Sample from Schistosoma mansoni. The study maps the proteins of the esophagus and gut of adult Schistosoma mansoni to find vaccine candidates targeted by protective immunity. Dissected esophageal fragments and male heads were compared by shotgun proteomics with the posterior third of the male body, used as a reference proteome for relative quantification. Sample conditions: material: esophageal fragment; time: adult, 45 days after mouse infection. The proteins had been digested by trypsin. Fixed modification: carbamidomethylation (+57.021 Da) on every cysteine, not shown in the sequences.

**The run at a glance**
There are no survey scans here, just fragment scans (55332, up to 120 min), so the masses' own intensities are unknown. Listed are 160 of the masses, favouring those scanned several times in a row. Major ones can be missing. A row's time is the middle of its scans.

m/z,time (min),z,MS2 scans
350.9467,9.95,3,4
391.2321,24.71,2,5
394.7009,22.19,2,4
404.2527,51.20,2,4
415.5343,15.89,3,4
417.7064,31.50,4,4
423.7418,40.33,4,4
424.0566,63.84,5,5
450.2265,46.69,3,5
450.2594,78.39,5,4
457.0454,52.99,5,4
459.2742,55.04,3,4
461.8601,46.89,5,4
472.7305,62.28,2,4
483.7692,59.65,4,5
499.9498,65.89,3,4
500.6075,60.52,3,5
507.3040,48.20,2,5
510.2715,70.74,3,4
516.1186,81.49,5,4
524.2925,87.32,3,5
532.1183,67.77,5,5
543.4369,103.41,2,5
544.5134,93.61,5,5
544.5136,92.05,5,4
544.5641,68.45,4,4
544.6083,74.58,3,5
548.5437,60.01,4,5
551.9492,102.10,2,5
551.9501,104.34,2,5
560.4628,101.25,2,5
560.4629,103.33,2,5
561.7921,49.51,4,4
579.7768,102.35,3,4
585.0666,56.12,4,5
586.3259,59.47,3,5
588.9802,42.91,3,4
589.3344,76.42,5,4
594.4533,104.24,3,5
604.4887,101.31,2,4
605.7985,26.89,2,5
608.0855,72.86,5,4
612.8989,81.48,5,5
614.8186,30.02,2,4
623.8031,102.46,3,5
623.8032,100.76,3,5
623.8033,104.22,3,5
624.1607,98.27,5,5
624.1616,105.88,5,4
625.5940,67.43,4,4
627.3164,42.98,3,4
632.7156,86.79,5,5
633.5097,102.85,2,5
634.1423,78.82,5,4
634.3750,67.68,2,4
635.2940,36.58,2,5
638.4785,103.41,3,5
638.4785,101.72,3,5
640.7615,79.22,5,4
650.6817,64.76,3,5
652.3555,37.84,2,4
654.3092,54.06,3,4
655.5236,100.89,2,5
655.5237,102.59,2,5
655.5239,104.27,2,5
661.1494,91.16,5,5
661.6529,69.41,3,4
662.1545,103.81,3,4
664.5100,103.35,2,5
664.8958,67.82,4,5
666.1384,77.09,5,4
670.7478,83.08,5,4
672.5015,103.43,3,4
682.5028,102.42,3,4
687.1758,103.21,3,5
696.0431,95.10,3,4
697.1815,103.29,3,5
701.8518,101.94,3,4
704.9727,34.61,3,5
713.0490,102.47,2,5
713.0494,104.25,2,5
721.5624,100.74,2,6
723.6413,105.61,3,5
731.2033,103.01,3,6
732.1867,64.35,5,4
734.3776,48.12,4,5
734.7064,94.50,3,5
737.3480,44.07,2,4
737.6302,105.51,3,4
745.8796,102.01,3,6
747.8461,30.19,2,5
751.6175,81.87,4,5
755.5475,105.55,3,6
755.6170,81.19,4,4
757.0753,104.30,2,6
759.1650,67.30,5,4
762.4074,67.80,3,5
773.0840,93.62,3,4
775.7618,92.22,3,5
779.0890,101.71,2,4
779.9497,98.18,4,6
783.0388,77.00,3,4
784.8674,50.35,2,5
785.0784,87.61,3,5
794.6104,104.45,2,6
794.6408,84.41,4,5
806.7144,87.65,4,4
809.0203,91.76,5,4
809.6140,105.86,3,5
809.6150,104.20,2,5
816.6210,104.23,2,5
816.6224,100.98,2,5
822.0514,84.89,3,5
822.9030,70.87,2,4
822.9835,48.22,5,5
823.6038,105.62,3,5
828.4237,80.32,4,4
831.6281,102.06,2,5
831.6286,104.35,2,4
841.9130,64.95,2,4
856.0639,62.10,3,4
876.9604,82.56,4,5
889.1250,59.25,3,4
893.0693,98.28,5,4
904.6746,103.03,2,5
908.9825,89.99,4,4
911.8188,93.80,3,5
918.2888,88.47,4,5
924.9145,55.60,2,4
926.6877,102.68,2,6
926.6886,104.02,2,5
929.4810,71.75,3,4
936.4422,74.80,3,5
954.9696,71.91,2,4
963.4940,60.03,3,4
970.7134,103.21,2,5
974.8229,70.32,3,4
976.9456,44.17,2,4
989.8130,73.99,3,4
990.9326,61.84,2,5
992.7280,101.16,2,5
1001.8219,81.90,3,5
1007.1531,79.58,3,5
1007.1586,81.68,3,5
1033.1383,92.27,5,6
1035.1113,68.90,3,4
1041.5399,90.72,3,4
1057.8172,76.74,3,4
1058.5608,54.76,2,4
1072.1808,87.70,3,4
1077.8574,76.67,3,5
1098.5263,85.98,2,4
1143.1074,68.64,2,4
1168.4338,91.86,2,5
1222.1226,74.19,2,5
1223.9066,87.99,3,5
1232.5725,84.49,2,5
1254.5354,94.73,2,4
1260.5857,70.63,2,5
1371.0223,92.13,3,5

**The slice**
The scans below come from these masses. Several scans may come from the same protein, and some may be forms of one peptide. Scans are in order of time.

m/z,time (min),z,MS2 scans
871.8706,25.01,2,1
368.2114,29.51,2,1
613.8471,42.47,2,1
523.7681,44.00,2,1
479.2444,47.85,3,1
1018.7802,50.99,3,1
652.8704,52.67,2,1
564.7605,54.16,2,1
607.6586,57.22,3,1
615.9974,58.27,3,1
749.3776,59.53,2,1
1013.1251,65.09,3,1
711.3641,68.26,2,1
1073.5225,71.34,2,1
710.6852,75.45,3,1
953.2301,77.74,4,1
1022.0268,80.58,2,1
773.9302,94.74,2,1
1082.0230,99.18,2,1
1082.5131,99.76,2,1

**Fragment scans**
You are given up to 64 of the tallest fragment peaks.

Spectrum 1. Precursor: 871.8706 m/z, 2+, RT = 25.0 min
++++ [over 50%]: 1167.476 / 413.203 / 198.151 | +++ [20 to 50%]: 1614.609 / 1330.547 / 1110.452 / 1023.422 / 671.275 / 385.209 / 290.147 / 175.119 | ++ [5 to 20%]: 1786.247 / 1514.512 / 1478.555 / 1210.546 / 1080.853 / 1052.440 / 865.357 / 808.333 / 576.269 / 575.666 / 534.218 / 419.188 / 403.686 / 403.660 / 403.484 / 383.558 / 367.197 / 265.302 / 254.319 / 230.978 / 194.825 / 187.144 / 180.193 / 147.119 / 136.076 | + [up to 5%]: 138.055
ID: (-17.03)-QSTIYGSGTGHHDEDR
Match probability: 99%
From: Laminin subunit alpha-1 (A0A5K4FDV5)
Explained peaks:
  136.076 immonium Y
  175.119 y1
  290.147 y2
  385.209 a4
  413.203 b4
  419.188 y3
  534.218 y4
  576.269 b5
  671.275 y5
  808.333 y6
  865.357 y7
  1023.422 y9
  1110.452 y10
  1167.476 y11
  1330.547 y12

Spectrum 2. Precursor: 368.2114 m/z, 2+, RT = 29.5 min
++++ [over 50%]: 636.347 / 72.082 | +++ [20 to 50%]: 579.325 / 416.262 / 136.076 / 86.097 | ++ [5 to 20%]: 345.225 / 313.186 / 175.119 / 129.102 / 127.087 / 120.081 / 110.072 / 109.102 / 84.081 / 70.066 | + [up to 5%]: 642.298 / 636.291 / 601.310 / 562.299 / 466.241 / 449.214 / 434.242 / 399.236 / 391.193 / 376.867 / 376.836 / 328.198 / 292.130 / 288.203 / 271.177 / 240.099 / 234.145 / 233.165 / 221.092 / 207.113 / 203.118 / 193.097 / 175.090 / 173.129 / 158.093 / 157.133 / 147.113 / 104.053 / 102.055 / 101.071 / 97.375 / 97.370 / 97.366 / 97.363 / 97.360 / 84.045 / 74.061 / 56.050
ID: VGYAGLR
Match probability: 99%
From: Laminin subunit alpha-1 (A0A5K4FDV5)
Explained peaks:
  72.082 immonium V
  86.097 immonium L/I
  129.102 a2
  136.076 immonium Y
  158.093 y1-NH3
  175.119 y1
  193.097 internal GY-CO
  221.092 internal GY
  271.177 y2-NH3
  288.203 y2
  292.130 internal GYA
  328.198 y3-NH3
  345.225 y3
  391.193 b4
  399.236 y4-NH3
  416.262 y4
  562.299 y5-NH3
  579.325 y5
  636.347 y6

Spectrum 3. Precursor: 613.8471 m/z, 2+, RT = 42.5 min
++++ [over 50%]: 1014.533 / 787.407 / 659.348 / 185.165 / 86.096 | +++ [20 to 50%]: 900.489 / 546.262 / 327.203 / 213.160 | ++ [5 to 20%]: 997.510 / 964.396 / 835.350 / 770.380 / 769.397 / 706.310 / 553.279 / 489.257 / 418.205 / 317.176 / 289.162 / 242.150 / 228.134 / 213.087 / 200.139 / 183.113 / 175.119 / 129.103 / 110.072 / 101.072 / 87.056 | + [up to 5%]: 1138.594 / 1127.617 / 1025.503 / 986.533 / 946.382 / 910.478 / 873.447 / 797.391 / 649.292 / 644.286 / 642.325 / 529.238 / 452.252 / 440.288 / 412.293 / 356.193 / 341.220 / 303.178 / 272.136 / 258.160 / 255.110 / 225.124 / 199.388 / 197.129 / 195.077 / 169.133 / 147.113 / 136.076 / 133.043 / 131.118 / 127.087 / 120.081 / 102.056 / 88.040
ID: VLNLQLQENR
Match probability: 99%
From: Laminin subunit alpha-1 (A0A5K4FDV5)
Explained peaks:
  86.096 immonium L/I
  87.056 immonium N
  101.072 immonium Q
  102.056 immonium E
  175.119 y1
  185.165 a2
  200.139 internal LN-CO
  213.160 b2
  228.134 internal LN
  242.150 internal LQ
  272.136 y2-NH3
  289.162 y2
  327.203 b3
  341.220 internal LNL
  356.193 internal NLQ
  412.293 a4
  418.205 y3
  440.288 b4
  529.238 y4-NH3
  546.262 y4
  642.325 y5-NH3
  659.348 y5
  769.397 y6-H2O
  770.380 y6-NH3
  787.407 y6
  900.489 y7
  997.510 y8-NH3
  1014.533 y8
  1127.617 y9

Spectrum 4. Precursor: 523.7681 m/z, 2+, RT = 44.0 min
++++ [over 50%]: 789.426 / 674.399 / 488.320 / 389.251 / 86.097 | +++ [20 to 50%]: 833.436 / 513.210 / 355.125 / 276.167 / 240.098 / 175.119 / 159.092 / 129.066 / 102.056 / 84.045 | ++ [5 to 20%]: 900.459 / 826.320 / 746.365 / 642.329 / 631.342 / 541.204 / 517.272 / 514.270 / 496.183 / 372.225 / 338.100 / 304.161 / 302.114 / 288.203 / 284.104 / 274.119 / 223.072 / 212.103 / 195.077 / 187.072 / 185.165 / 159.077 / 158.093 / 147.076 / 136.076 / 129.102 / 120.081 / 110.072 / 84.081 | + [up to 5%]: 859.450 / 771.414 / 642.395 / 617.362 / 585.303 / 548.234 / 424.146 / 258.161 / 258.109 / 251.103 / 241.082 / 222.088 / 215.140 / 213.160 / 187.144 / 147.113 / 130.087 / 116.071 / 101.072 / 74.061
ID: EQDWVLTR
Match probability: 99%
From: Laminin subunit alpha-1 (A0A5K4FDV5)
Explained peaks:
  74.061 immonium T
  84.045 immonium E-H2O
  86.097 immonium L/I
  101.072 immonium Q
  102.056 a1
  158.093 y1-NH3
  159.092 immonium W
  175.119 y1
  185.165 internal VL-CO
  187.144 internal LT-CO
  213.160 internal VL
  215.140 internal LT
  240.098 b2-H2O
  241.082 b2-NH3
  258.109 b2
  274.119 internal DW-CO
  276.167 y2
  302.114 internal DW
  355.125 b3-H2O
  372.225 y3-NH3
  389.251 y3
  488.320 y4
  514.270 internal DWVL
  541.204 b4-H2O
  674.399 y5
  771.414 y6-H2O
  789.426 y6
  900.459 y7-NH3

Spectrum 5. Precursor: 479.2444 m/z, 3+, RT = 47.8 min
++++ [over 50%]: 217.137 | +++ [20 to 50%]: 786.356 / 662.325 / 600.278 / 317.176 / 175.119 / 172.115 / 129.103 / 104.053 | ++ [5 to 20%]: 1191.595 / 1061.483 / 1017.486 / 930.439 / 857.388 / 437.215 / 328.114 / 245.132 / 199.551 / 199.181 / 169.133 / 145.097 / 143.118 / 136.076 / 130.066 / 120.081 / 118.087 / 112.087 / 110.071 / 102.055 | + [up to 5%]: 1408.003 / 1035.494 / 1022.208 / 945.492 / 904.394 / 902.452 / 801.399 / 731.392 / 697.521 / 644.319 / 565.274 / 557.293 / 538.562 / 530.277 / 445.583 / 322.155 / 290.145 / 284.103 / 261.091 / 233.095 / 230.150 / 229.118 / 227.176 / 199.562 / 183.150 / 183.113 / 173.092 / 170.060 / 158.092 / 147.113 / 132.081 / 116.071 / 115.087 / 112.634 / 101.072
ID: MILMERPFQDR
Match probability: 98%
From: Laminin subunit alpha-1 (A0A5K4FDV5)
Explained peaks:
  101.072 immonium Q
  102.055 immonium E
  104.053 immonium M
  112.087 immonium R-NH3
  120.081 immonium F
  158.092 y1-NH3
  175.119 y1
  199.181 internal IL-CO
  217.137 a2
  227.176 internal IL
  233.095 internal ME-CO
  245.132 b2
  261.091 internal ME
  290.145 y2
  530.277 internal LMER
  565.274 y4
  644.319 y5-H2O
  662.325 y5
  801.399 y6-NH3
  930.439 y7-NH3
  1061.483 y8-NH3
  1191.595 y9

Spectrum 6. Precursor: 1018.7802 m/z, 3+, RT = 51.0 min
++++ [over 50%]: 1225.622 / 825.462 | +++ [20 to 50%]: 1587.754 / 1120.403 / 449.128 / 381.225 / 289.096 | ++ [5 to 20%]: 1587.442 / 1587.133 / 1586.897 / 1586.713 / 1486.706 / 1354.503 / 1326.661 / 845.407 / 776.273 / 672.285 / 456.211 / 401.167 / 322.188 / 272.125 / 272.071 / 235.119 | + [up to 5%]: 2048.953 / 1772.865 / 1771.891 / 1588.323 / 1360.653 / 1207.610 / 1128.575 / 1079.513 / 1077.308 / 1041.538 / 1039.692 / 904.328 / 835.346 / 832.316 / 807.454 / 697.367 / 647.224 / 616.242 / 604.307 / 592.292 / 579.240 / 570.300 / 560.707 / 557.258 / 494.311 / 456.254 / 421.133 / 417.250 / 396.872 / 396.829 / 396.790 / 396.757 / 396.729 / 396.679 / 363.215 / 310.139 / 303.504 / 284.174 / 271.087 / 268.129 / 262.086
ID: CQCPTEQTDYAITCTPSTDPSFLPHK
Match probability: 99%
From: Laminin subunit alpha-1 (A0A5K4FDV5)
Explained peaks:
  235.119 internal PH
  262.086 internal TC
  271.087 b2-H2O
  272.071 b2-NH3
  284.174 y2
  289.096 b2
  363.215 y3-H2O
  381.225 y3
  401.167 internal PSTD
  421.133 a3
  449.128 b3
  456.211 internal PTEQ
  494.311 y4
  557.258 internal PTEQT
  604.307 y11-H2O²⁺
  647.224 b5
  672.285 internal PTEQTD
  776.273 b6
  807.454 y7-H2O
  825.462 y7
  904.328 b7
  1041.538 y9
  1120.403 b9
  1128.575 y10
  1207.610 y11-H2O
  1225.622 y11
  1326.661 y12
  1354.503 b11
  1486.706 y13
  1587.754 y14
  1771.891 y16

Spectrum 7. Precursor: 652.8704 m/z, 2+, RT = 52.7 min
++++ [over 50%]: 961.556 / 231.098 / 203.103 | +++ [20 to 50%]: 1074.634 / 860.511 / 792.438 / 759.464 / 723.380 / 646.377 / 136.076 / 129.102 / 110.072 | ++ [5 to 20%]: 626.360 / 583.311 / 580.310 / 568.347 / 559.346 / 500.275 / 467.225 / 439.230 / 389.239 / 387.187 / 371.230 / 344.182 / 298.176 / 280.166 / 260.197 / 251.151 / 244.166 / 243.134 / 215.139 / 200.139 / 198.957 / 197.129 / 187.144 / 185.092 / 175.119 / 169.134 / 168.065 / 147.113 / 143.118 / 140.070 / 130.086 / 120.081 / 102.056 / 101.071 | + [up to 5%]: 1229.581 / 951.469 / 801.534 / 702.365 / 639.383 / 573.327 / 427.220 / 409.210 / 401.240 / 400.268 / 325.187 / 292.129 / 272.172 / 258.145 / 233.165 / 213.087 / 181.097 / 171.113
ID: TEITTLSGIEIK
Match probability: 99%
From: Laminin subunit alpha-1 (A0A5K4FDV5)
Explained peaks:
  102.056 immonium E
  129.102 y1-H2O
  130.086 y1-NH3
  143.118 internal GI-CO
  147.113 y1
  171.113 internal GI
  187.144 internal IT-CO
  197.129 internal IT-H2O
  203.103 a2
  213.087 b2-H2O
  215.139 internal IT
  231.098 b2
  243.134 internal EI
  258.145 internal LSG
  260.197 y2
  344.182 b3
  371.230 y3-H2O
  387.187 internal SGIE
  389.239 y3
  427.220 b4-H2O
  559.346 y5
  646.377 y6
  759.464 y7
  860.511 y8
  961.556 y9
  1074.634 y10

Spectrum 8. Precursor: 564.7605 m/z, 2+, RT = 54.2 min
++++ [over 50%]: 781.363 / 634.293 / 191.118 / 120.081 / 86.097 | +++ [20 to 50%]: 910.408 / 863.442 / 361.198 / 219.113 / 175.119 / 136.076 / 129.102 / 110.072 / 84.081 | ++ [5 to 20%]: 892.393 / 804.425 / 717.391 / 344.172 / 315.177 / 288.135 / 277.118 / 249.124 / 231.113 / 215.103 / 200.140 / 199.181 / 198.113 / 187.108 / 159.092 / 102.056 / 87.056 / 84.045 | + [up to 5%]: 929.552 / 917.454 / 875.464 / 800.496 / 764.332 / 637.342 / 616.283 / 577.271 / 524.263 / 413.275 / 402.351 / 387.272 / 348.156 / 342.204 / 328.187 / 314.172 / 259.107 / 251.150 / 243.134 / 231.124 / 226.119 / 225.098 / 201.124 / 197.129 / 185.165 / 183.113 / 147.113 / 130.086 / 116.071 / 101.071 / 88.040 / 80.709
ID: AFEFGSEWR
Match probability: 99%
From: Putative aldehyde dehydrogenase (G4VN20)
Explained peaks:
  84.045 immonium E-H2O
  102.056 immonium E
  120.081 immonium F
  159.092 immonium W
  175.119 y1
  191.118 a2
  219.113 b2
  249.124 internal FE-CO
  259.107 internal FE-H2O
  277.118 internal FE
  344.172 y2-NH3
  348.156 b3
  361.198 y2
  577.271 y4
  616.283 y5-H2O
  634.293 y5
  764.332 y6-NH3
  781.363 y6
  892.393 y7-H2O
  910.408 y7
Looks chimeric with: IIDVVYNASSNELVR, 3+, precursor 564.64. Ions: b3 342.204, y3 387.272, y6 717.391, y7 804.425, y8 875.464

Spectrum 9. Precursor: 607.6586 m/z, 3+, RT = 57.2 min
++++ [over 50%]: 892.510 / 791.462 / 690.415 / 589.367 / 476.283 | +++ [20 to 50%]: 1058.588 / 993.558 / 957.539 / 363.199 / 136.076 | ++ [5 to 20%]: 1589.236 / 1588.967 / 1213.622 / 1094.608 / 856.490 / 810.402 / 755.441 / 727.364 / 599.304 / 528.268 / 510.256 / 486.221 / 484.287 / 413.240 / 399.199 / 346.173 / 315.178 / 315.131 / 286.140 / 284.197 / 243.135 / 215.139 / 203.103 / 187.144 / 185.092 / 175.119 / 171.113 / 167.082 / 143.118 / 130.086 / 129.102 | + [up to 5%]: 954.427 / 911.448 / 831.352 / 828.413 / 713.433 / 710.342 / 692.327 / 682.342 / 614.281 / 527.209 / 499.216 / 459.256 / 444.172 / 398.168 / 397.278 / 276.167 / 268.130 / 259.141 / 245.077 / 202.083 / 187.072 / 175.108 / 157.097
ID: LGIEDAQTTTTTILSTR
Match probability: 99%
From: Laminin subunit alpha-1 (A0A5K4FDV5)
Explained peaks:
  143.118 a2
  171.113 b2
  175.108 internal TT-CO
  175.119 y1
  185.092 internal TT-H2O
  187.072 internal DA
  187.144 internal TI-CO
  203.103 internal TT
  215.139 internal TI
  243.135 internal IE
  245.077 internal ED
  259.141 y2-NH3
  276.167 y2
  284.197 b3
  315.131 internal DAQ
  346.173 y3-NH3
  363.199 y3
  413.240 b4
  444.172 internal EDAQ
  459.256 y4-NH3
  476.283 y4
  510.256 b5-H2O
  528.268 b5
  589.367 y5
  599.304 b6
  690.415 y6
  710.342 b7-NH3
  727.364 b7
  791.462 y7
  810.402 b8-H2O
  828.413 b8
  892.510 y8
  911.448 b9-H2O
  993.558 y9
  1094.608 y10

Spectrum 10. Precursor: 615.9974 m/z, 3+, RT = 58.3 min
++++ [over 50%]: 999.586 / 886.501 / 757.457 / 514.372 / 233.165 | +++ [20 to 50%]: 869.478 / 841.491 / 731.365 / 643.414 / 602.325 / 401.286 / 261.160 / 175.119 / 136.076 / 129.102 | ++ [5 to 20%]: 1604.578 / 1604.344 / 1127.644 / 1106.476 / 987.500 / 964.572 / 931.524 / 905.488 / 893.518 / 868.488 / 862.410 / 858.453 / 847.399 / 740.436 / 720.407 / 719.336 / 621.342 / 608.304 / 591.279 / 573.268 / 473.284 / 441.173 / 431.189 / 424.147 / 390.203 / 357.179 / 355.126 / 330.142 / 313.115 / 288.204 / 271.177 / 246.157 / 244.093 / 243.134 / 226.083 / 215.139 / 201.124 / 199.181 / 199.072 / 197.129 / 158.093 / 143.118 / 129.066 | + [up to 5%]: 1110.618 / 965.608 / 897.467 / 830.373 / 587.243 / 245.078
ID: FIESNQQLENEIILR
Match probability: 99%
From: Laminin subunit alpha-1 (A0A5K4FDV5)
Explained peaks:
  158.093 y1-NH3
  175.119 y1
  215.139 internal IE-CO
  226.083 internal EN-H2O
  233.165 a2
  243.134 internal IE
  244.093 internal EN
  261.160 b2
  271.177 y2-NH3
  288.204 y2
  330.142 internal SNQ
  357.179 internal LEN
  390.203 b3
  401.286 y3
  514.372 y4
  573.268 b5-H2O
  591.279 b5
  643.414 y5
  719.336 b6
  740.436 y6-NH3
  757.457 y6
  830.373 b7-NH3
  847.399 b7
  868.488 y7-H2O
  869.478 y7-NH3
  886.501 y7
  999.586 y8
  1110.618 y9-NH3
  1127.644 y9
Looks chimeric with: AKLESTLDEMEENLAR, 3+, precursor 616.97. Ions: y2 246.157, y4 473.284, y5 602.325, y6 731.365, b8 858.453, y7 862.410, b9 987.500, y9 1106.476

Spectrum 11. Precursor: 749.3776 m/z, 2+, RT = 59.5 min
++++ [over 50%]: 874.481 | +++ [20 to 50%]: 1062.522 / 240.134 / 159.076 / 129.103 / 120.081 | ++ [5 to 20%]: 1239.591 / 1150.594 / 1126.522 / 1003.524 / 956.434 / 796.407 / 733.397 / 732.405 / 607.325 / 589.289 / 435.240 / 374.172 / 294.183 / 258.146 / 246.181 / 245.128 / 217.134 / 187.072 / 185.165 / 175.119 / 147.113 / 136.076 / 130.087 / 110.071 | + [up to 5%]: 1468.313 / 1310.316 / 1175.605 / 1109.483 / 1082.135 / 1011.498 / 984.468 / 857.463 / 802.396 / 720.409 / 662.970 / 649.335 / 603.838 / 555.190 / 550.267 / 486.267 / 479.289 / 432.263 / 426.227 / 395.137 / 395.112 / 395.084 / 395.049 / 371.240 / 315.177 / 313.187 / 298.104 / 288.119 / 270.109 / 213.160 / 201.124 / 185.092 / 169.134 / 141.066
ID: YSPFEPGISMTIR
Match probability: 95%
From: Laminin subunit alpha-1 (A0A5K4FDV5)
Explained peaks:
  120.081 immonium F
  136.076 immonium Y
  175.119 y1
  371.240 y3-H2O
  374.172 internal PFE
  607.325 y5
  720.409 y6
  857.463 y8-NH3
  874.481 y8
  1003.524 y9
  1150.594 y10
Looks chimeric with: ASVIDNTFVDM(+15.99)LR, 2+, precursor 748.87. Ions: b2 159.076, b3 258.146, y3 435.240, y4 550.267, y5 649.335, y6 796.407, y8 1011.498, y9 1126.522

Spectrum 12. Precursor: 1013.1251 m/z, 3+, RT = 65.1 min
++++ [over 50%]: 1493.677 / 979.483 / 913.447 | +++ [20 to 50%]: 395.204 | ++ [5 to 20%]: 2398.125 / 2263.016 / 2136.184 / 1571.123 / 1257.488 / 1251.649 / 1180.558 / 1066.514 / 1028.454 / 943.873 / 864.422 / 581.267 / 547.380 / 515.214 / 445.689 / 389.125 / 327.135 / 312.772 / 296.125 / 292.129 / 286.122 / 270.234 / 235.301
ID: MTALNGYIEMEYQPSENSPTSIADGYR
Match probability: 90%
From: Laminin subunit alpha-1 (A0A5K4FDV5)
Explained peaks:
  286.122 b3-H2O
  292.129 internal YQ
  395.204 y3
  581.267 y5
  864.422 b8
  979.483 y9
  1066.514 y10
  1180.558 y11
  1493.677 y14

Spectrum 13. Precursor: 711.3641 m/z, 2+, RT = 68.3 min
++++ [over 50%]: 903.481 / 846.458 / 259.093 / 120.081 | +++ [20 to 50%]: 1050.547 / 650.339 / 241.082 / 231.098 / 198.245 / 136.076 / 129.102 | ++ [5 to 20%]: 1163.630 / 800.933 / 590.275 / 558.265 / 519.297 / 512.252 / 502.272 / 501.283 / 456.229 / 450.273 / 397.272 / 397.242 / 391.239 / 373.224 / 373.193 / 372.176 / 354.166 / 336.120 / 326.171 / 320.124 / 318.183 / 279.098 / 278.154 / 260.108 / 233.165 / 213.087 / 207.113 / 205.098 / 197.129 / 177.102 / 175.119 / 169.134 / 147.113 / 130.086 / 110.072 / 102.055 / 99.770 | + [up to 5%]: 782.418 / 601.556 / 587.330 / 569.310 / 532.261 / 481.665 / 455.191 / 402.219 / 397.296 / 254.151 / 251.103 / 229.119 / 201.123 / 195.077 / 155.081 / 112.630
ID: EEIFGPVMQIMK
Match probability: 99%
From: Putative aldehyde dehydrogenase (G4VN20)
Explained peaks:
  102.055 a1
  120.081 immonium F
  129.102 y1-H2O
  130.086 y1-NH3
  147.113 y1
  155.081 internal GP
  169.134 internal PV-CO
  177.102 internal FG-CO
  197.129 internal PV
  205.098 internal FG
  231.098 a2
  241.082 b2-H2O
  254.151 internal GPV
  259.093 b2
  260.108 internal MQ
  278.154 y2
  318.183 internal IFG
  354.166 b3-H2O
  372.176 b3
  373.193 internal MQI
  391.239 y3
  456.229 internal PVMQ
  501.283 y4-H2O
  502.272 y4-NH3
  519.297 y4
  569.310 internal PVMQI
  650.339 y5
  846.458 y7
  903.481 y8
  1050.547 y9
  1163.630 y10

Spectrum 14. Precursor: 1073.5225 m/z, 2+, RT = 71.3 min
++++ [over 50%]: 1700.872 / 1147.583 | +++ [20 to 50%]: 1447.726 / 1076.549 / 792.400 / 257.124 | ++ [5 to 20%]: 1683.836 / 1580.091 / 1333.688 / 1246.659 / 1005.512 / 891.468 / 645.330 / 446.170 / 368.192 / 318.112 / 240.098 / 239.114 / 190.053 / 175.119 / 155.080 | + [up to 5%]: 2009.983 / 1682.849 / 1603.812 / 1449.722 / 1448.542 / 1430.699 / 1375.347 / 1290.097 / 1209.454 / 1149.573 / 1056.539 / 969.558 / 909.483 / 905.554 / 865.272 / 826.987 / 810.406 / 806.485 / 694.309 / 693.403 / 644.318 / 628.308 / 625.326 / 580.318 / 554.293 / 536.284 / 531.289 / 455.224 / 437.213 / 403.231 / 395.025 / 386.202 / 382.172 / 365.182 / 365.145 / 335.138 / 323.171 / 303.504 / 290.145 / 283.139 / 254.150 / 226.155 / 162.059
ID: (+42.01)-M(+15.99)QQPGVNSVAANVFNQIDR
Match probability: 99%
From: Putative programmed cell death protein (A0A3Q0KMJ7)
Explained peaks:
  155.080 internal PG
  162.059 a1
  175.119 y1
  190.053 b1
  254.150 internal PGV
  257.124 internal QQ
  283.139 internal QPG
  290.145 y2
  318.112 b2
  368.192 internal PGVN
  382.172 b3-CH4SO
  386.202 y3-NH3
  403.231 y3
  446.170 b3
  455.224 internal PGVNS
  531.289 y4
  554.293 internal PGVNSV
  628.308 y5-NH3
  645.330 y5
  792.400 y6
  891.468 y7
  1005.512 y8
  1076.549 y9
  1147.583 y10
  1246.659 y11
  1333.688 y12
  1430.699 y13-NH3
  1447.726 y13
  1603.812 y15
  1682.849 y16-H2O
  1683.836 y16-NH3
  1700.872 y16

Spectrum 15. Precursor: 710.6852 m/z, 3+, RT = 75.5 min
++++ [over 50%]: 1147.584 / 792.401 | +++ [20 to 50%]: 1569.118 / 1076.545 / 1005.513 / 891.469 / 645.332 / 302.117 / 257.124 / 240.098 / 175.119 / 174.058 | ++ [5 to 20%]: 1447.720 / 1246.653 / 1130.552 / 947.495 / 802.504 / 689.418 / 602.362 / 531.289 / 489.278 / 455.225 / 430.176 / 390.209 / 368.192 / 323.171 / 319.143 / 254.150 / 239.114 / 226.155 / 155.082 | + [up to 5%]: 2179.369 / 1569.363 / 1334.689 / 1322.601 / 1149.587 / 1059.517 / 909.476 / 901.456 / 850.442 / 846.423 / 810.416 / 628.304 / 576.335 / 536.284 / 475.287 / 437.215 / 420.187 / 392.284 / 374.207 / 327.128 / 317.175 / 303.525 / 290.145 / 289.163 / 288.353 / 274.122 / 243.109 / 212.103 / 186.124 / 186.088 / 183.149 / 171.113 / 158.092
Relative to scan 14, this peptide measures about 16.00 Da lighter. Shared peaks include scan 14's y5, y6, y7, y8, y9, y10, y11 and y13. Shifted by that mass: that scan's b1 to 174.058, b2 to 302.117, b3 to 430.176.
ID: (+42.01)-MQQPGVNSVAANVFNQIDR
Match probability: 99%
From: Putative programmed cell death protein (A0A3Q0KMJ7)
Explained peaks:
  155.082 internal PG
  158.092 y1-NH3
  171.113 internal VA
  174.058 b1
  175.119 y1
  186.088 internal AN
  243.109 internal NQ
  254.150 internal PGV
  257.124 internal QQ
  274.122 a2
  290.145 y2
  302.117 b2
  323.171 y5²⁺
  368.192 internal PGVN
  430.176 b3
  455.225 internal PGVNS
  531.289 y4
  628.304 y5-NH3
  645.332 y5
  792.401 y6
  891.469 y7
  1005.513 y8
  1059.517 y9-NH3
  1076.545 y9
  1130.552 y10-NH3
  1147.584 y10
  1246.653 y11
  1447.720 y13

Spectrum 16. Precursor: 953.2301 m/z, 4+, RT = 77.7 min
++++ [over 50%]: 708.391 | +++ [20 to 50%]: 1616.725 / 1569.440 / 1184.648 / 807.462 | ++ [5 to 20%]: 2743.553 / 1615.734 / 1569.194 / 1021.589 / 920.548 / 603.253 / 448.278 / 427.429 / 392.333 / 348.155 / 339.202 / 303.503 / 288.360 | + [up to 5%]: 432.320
ID: SMLDVNYGSLSHDPVPLQLGQDCVYTLVPYSLTK
Match probability: 60%
From: Laminin subunit alpha-1 (A0A5K4FDV5), if the peptide is right
Explained peaks:
  339.202 internal PLQ
  348.155 internal PYS
  448.278 y4
  708.391 y6
  807.462 y7
  920.548 y8
  1021.589 y9
  1184.648 y10
  1615.734 b15
  1616.725 b15+i

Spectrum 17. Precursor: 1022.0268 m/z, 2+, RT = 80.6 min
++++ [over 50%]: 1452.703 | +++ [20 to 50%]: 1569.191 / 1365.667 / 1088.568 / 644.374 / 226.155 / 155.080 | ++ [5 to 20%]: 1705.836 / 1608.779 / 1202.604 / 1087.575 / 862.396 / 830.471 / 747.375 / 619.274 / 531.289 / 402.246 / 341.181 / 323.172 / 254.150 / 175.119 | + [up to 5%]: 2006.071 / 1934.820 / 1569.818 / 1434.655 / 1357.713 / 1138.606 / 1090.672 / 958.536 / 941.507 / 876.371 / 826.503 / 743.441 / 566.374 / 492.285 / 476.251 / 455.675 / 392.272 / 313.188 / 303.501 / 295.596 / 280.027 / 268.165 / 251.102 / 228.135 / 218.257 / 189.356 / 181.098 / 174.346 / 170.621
ID: (-17.03)-QIIPGVSYDEQSVLENIR
Match probability: 99%
From: Laminin subunit alpha-1 (A0A5K4FDV5)
Explained peaks:
  175.119 y1
  228.135 internal NI
  251.102 internal SY
  254.150 internal PGV
  268.165 internal IPG
  341.181 internal PGVS
  402.246 y3
  492.285 b5
  531.289 y4
  619.274 internal PGVSYD
  644.374 y5
  743.441 y6
  830.471 y7
  941.507 y8-NH3
  958.536 y8
  1087.575 y9
  1202.604 y10
  1365.667 y11
  1452.703 y12
  1608.779 y14
  1705.836 y15

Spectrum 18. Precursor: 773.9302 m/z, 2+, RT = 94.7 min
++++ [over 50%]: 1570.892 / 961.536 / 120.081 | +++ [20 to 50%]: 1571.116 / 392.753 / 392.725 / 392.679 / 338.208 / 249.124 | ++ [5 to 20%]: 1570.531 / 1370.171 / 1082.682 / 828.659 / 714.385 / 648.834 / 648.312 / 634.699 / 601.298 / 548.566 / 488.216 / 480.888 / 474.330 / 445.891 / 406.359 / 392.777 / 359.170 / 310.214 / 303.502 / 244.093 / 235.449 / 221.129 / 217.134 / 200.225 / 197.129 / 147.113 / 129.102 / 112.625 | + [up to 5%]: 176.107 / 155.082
ID: (-17.03)-QLIFTPFNELLTK
Match probability: 90%
From: Laminin subunit alpha-1 (A0A5K4FDV5)
Explained peaks:
  120.081 immonium F
  129.102 y1-H2O
  147.113 y1
  197.129 a2
  310.214 a3
  338.208 b3
  359.170 internal PFN
  474.330 y4
  488.216 internal PFNE
  601.298 internal PFNEL
  714.385 internal PFNELL
  961.536 y8

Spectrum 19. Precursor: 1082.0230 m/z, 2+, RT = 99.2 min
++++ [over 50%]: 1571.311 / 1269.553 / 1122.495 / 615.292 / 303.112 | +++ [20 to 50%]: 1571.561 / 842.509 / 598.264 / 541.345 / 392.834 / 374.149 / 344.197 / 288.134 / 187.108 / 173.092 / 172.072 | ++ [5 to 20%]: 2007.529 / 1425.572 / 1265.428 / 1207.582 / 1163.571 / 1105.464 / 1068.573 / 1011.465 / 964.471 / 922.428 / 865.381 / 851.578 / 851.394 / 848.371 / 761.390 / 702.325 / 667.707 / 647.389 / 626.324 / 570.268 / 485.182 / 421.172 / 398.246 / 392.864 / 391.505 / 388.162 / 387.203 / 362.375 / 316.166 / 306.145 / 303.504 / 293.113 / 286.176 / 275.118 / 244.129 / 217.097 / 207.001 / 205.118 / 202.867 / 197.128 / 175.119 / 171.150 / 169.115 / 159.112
ID: NGMAQLSYEQFLTAAFSVVS
Match probability: 90%
From: Putative programmed cell death protein (A0A3Q0KMJ7)
Explained peaks:
  172.072 b2
  173.092 internal TA
  187.108 y2-H2O
  205.118 y2
  244.129 internal TAA
  275.118 a3
  286.176 y3-H2O
  288.134 internal AFS-H2O
  293.113 internal YE
  303.112 b3
  306.145 internal AFS
  374.149 b4
  388.162 internal GMAQ
  421.172 internal YEQ
  485.182 b5-NH3
  598.264 b6-NH3
  615.292 b6
  702.325 b7
  848.371 b8-NH3
  865.381 b8
  1105.464 b10-NH3
  1122.495 b10
  1269.553 b11

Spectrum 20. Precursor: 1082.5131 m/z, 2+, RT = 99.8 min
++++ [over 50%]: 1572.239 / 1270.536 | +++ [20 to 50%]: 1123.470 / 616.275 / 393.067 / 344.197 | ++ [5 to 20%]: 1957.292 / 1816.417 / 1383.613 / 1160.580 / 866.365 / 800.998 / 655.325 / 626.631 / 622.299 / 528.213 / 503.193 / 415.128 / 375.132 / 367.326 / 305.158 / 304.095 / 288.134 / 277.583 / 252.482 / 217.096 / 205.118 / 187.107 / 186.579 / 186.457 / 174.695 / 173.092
Relative to scan 19, this peptide measures about 0.98 Da heavier. Shared peaks include that scan's y2. Shifted by that mass: that scan's b3 to 304.095, b4 to 375.132, b6 to 616.275, b8 to 866.365, b10 to 1123.470.
ID: N(+0.98)GMAQLSYEQFLTAAFSVVS
Match probability: 85%
From: Putative programmed cell death protein (A0A3Q0KMJ7)
Explained peaks:
  173.092 internal TA
  187.107 y2-H2O
  205.118 y2
  304.095 b3
  375.132 b4
  503.193 b5
  616.275 b6
  866.365 b8
  1123.470 b10
  1270.536 b11
  1383.613 b12

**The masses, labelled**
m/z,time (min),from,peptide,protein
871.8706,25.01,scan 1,(-17.03)-QSTIYGSGTGHHDEDR,Laminin subunit alpha-1 (A0A5K4FDV5)
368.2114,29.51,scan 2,VGYAGLR,Laminin subunit alpha-1 (A0A5K4FDV5)
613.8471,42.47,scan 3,VLNLQLQENR,Laminin subunit alpha-1 (A0A5K4FDV5)
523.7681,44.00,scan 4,EQDWVLTR,Laminin subunit alpha-1 (A0A5K4FDV5)
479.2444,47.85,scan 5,MILMERPFQDR,Laminin subunit alpha-1 (A0A5K4FDV5)
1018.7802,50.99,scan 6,CQCPTEQTDYAITCTPSTDPSFLPHK,Laminin subunit alpha-1 (A0A5K4FDV5)
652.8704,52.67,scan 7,TEITTLSGIEIK,Laminin subunit alpha-1 (A0A5K4FDV5)
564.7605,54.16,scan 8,AFEFGSEWR,Putative aldehyde dehydrogenase (G4VN20)
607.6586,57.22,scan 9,LGIEDAQTTTTTILSTR,Laminin subunit alpha-1 (A0A5K4FDV5)
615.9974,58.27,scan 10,FIESNQQLENEIILR,Laminin subunit alpha-1 (A0A5K4FDV5)
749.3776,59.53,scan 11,YSPFEPGISMTIR,Laminin subunit alpha-1 (A0A5K4FDV5)
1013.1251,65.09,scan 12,MTALNGYIEMEYQPSENSPTSIADGYR,Laminin subunit alpha-1 (A0A5K4FDV5)
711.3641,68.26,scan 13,EEIFGPVMQIMK,Putative aldehyde dehydrogenase (G4VN20)
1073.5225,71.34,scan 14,(+42.01)-M(+15.99)QQPGVNSVAANVFNQIDR,Putative programmed cell death protein (A0A3Q0KMJ7)
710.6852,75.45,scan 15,(+42.01)-MQQPGVNSVAANVFNQIDR,Putative programmed cell death protein (A0A3Q0KMJ7)
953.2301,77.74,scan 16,SMLDVNYGSLSHDPVPLQLGQDCVYTLVPYSLTK (uncertain),"Laminin subunit alpha-1 (A0A5K4FDV5), if the peptide is right"
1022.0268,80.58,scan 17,(-17.03)-QIIPGVSYDEQSVLENIR,Laminin subunit alpha-1 (A0A5K4FDV5)
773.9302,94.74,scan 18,(-17.03)-QLIFTPFNELLTK,Laminin subunit alpha-1 (A0A5K4FDV5)
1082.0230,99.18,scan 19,NGMAQLSYEQFLTAAFSVVS,Putative programmed cell death protein (A0A3Q0KMJ7)
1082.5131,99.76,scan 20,N(+0.98)GMAQLSYEQFLTAAFSVVS,Putative programmed cell death protein (A0A3Q0KMJ7)

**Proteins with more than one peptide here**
- Scans 1, 2, 3, 4, 5, 6, 7, 9, 10, 11, 12, 17 and 18: 13 peptides of Laminin subunit alpha-1 (A0A5K4FDV5). These scans cover residues 1512-1528, 1547-1573, 1579-1586, 1636-1647, 1756-1781, 1786-1792, 1906-1920, 2515-2525, 2788-2803, 2937-2949, 3207-3237 and 3420-3429 of its 3681 residues. Scan 16 may belong here too.
- Scans 8 and 13: 2 peptides of Putative aldehyde dehydrogenase (G4VN20). These scans cover residues 88-96 and 417-428 of its 519 residues.
- Scans 14, 15, 19 and 20: 2 peptides of Putative programmed cell death protein (A0A3Q0KMJ7). These scans cover residues 1-19 and 155-174 of its 174 residues.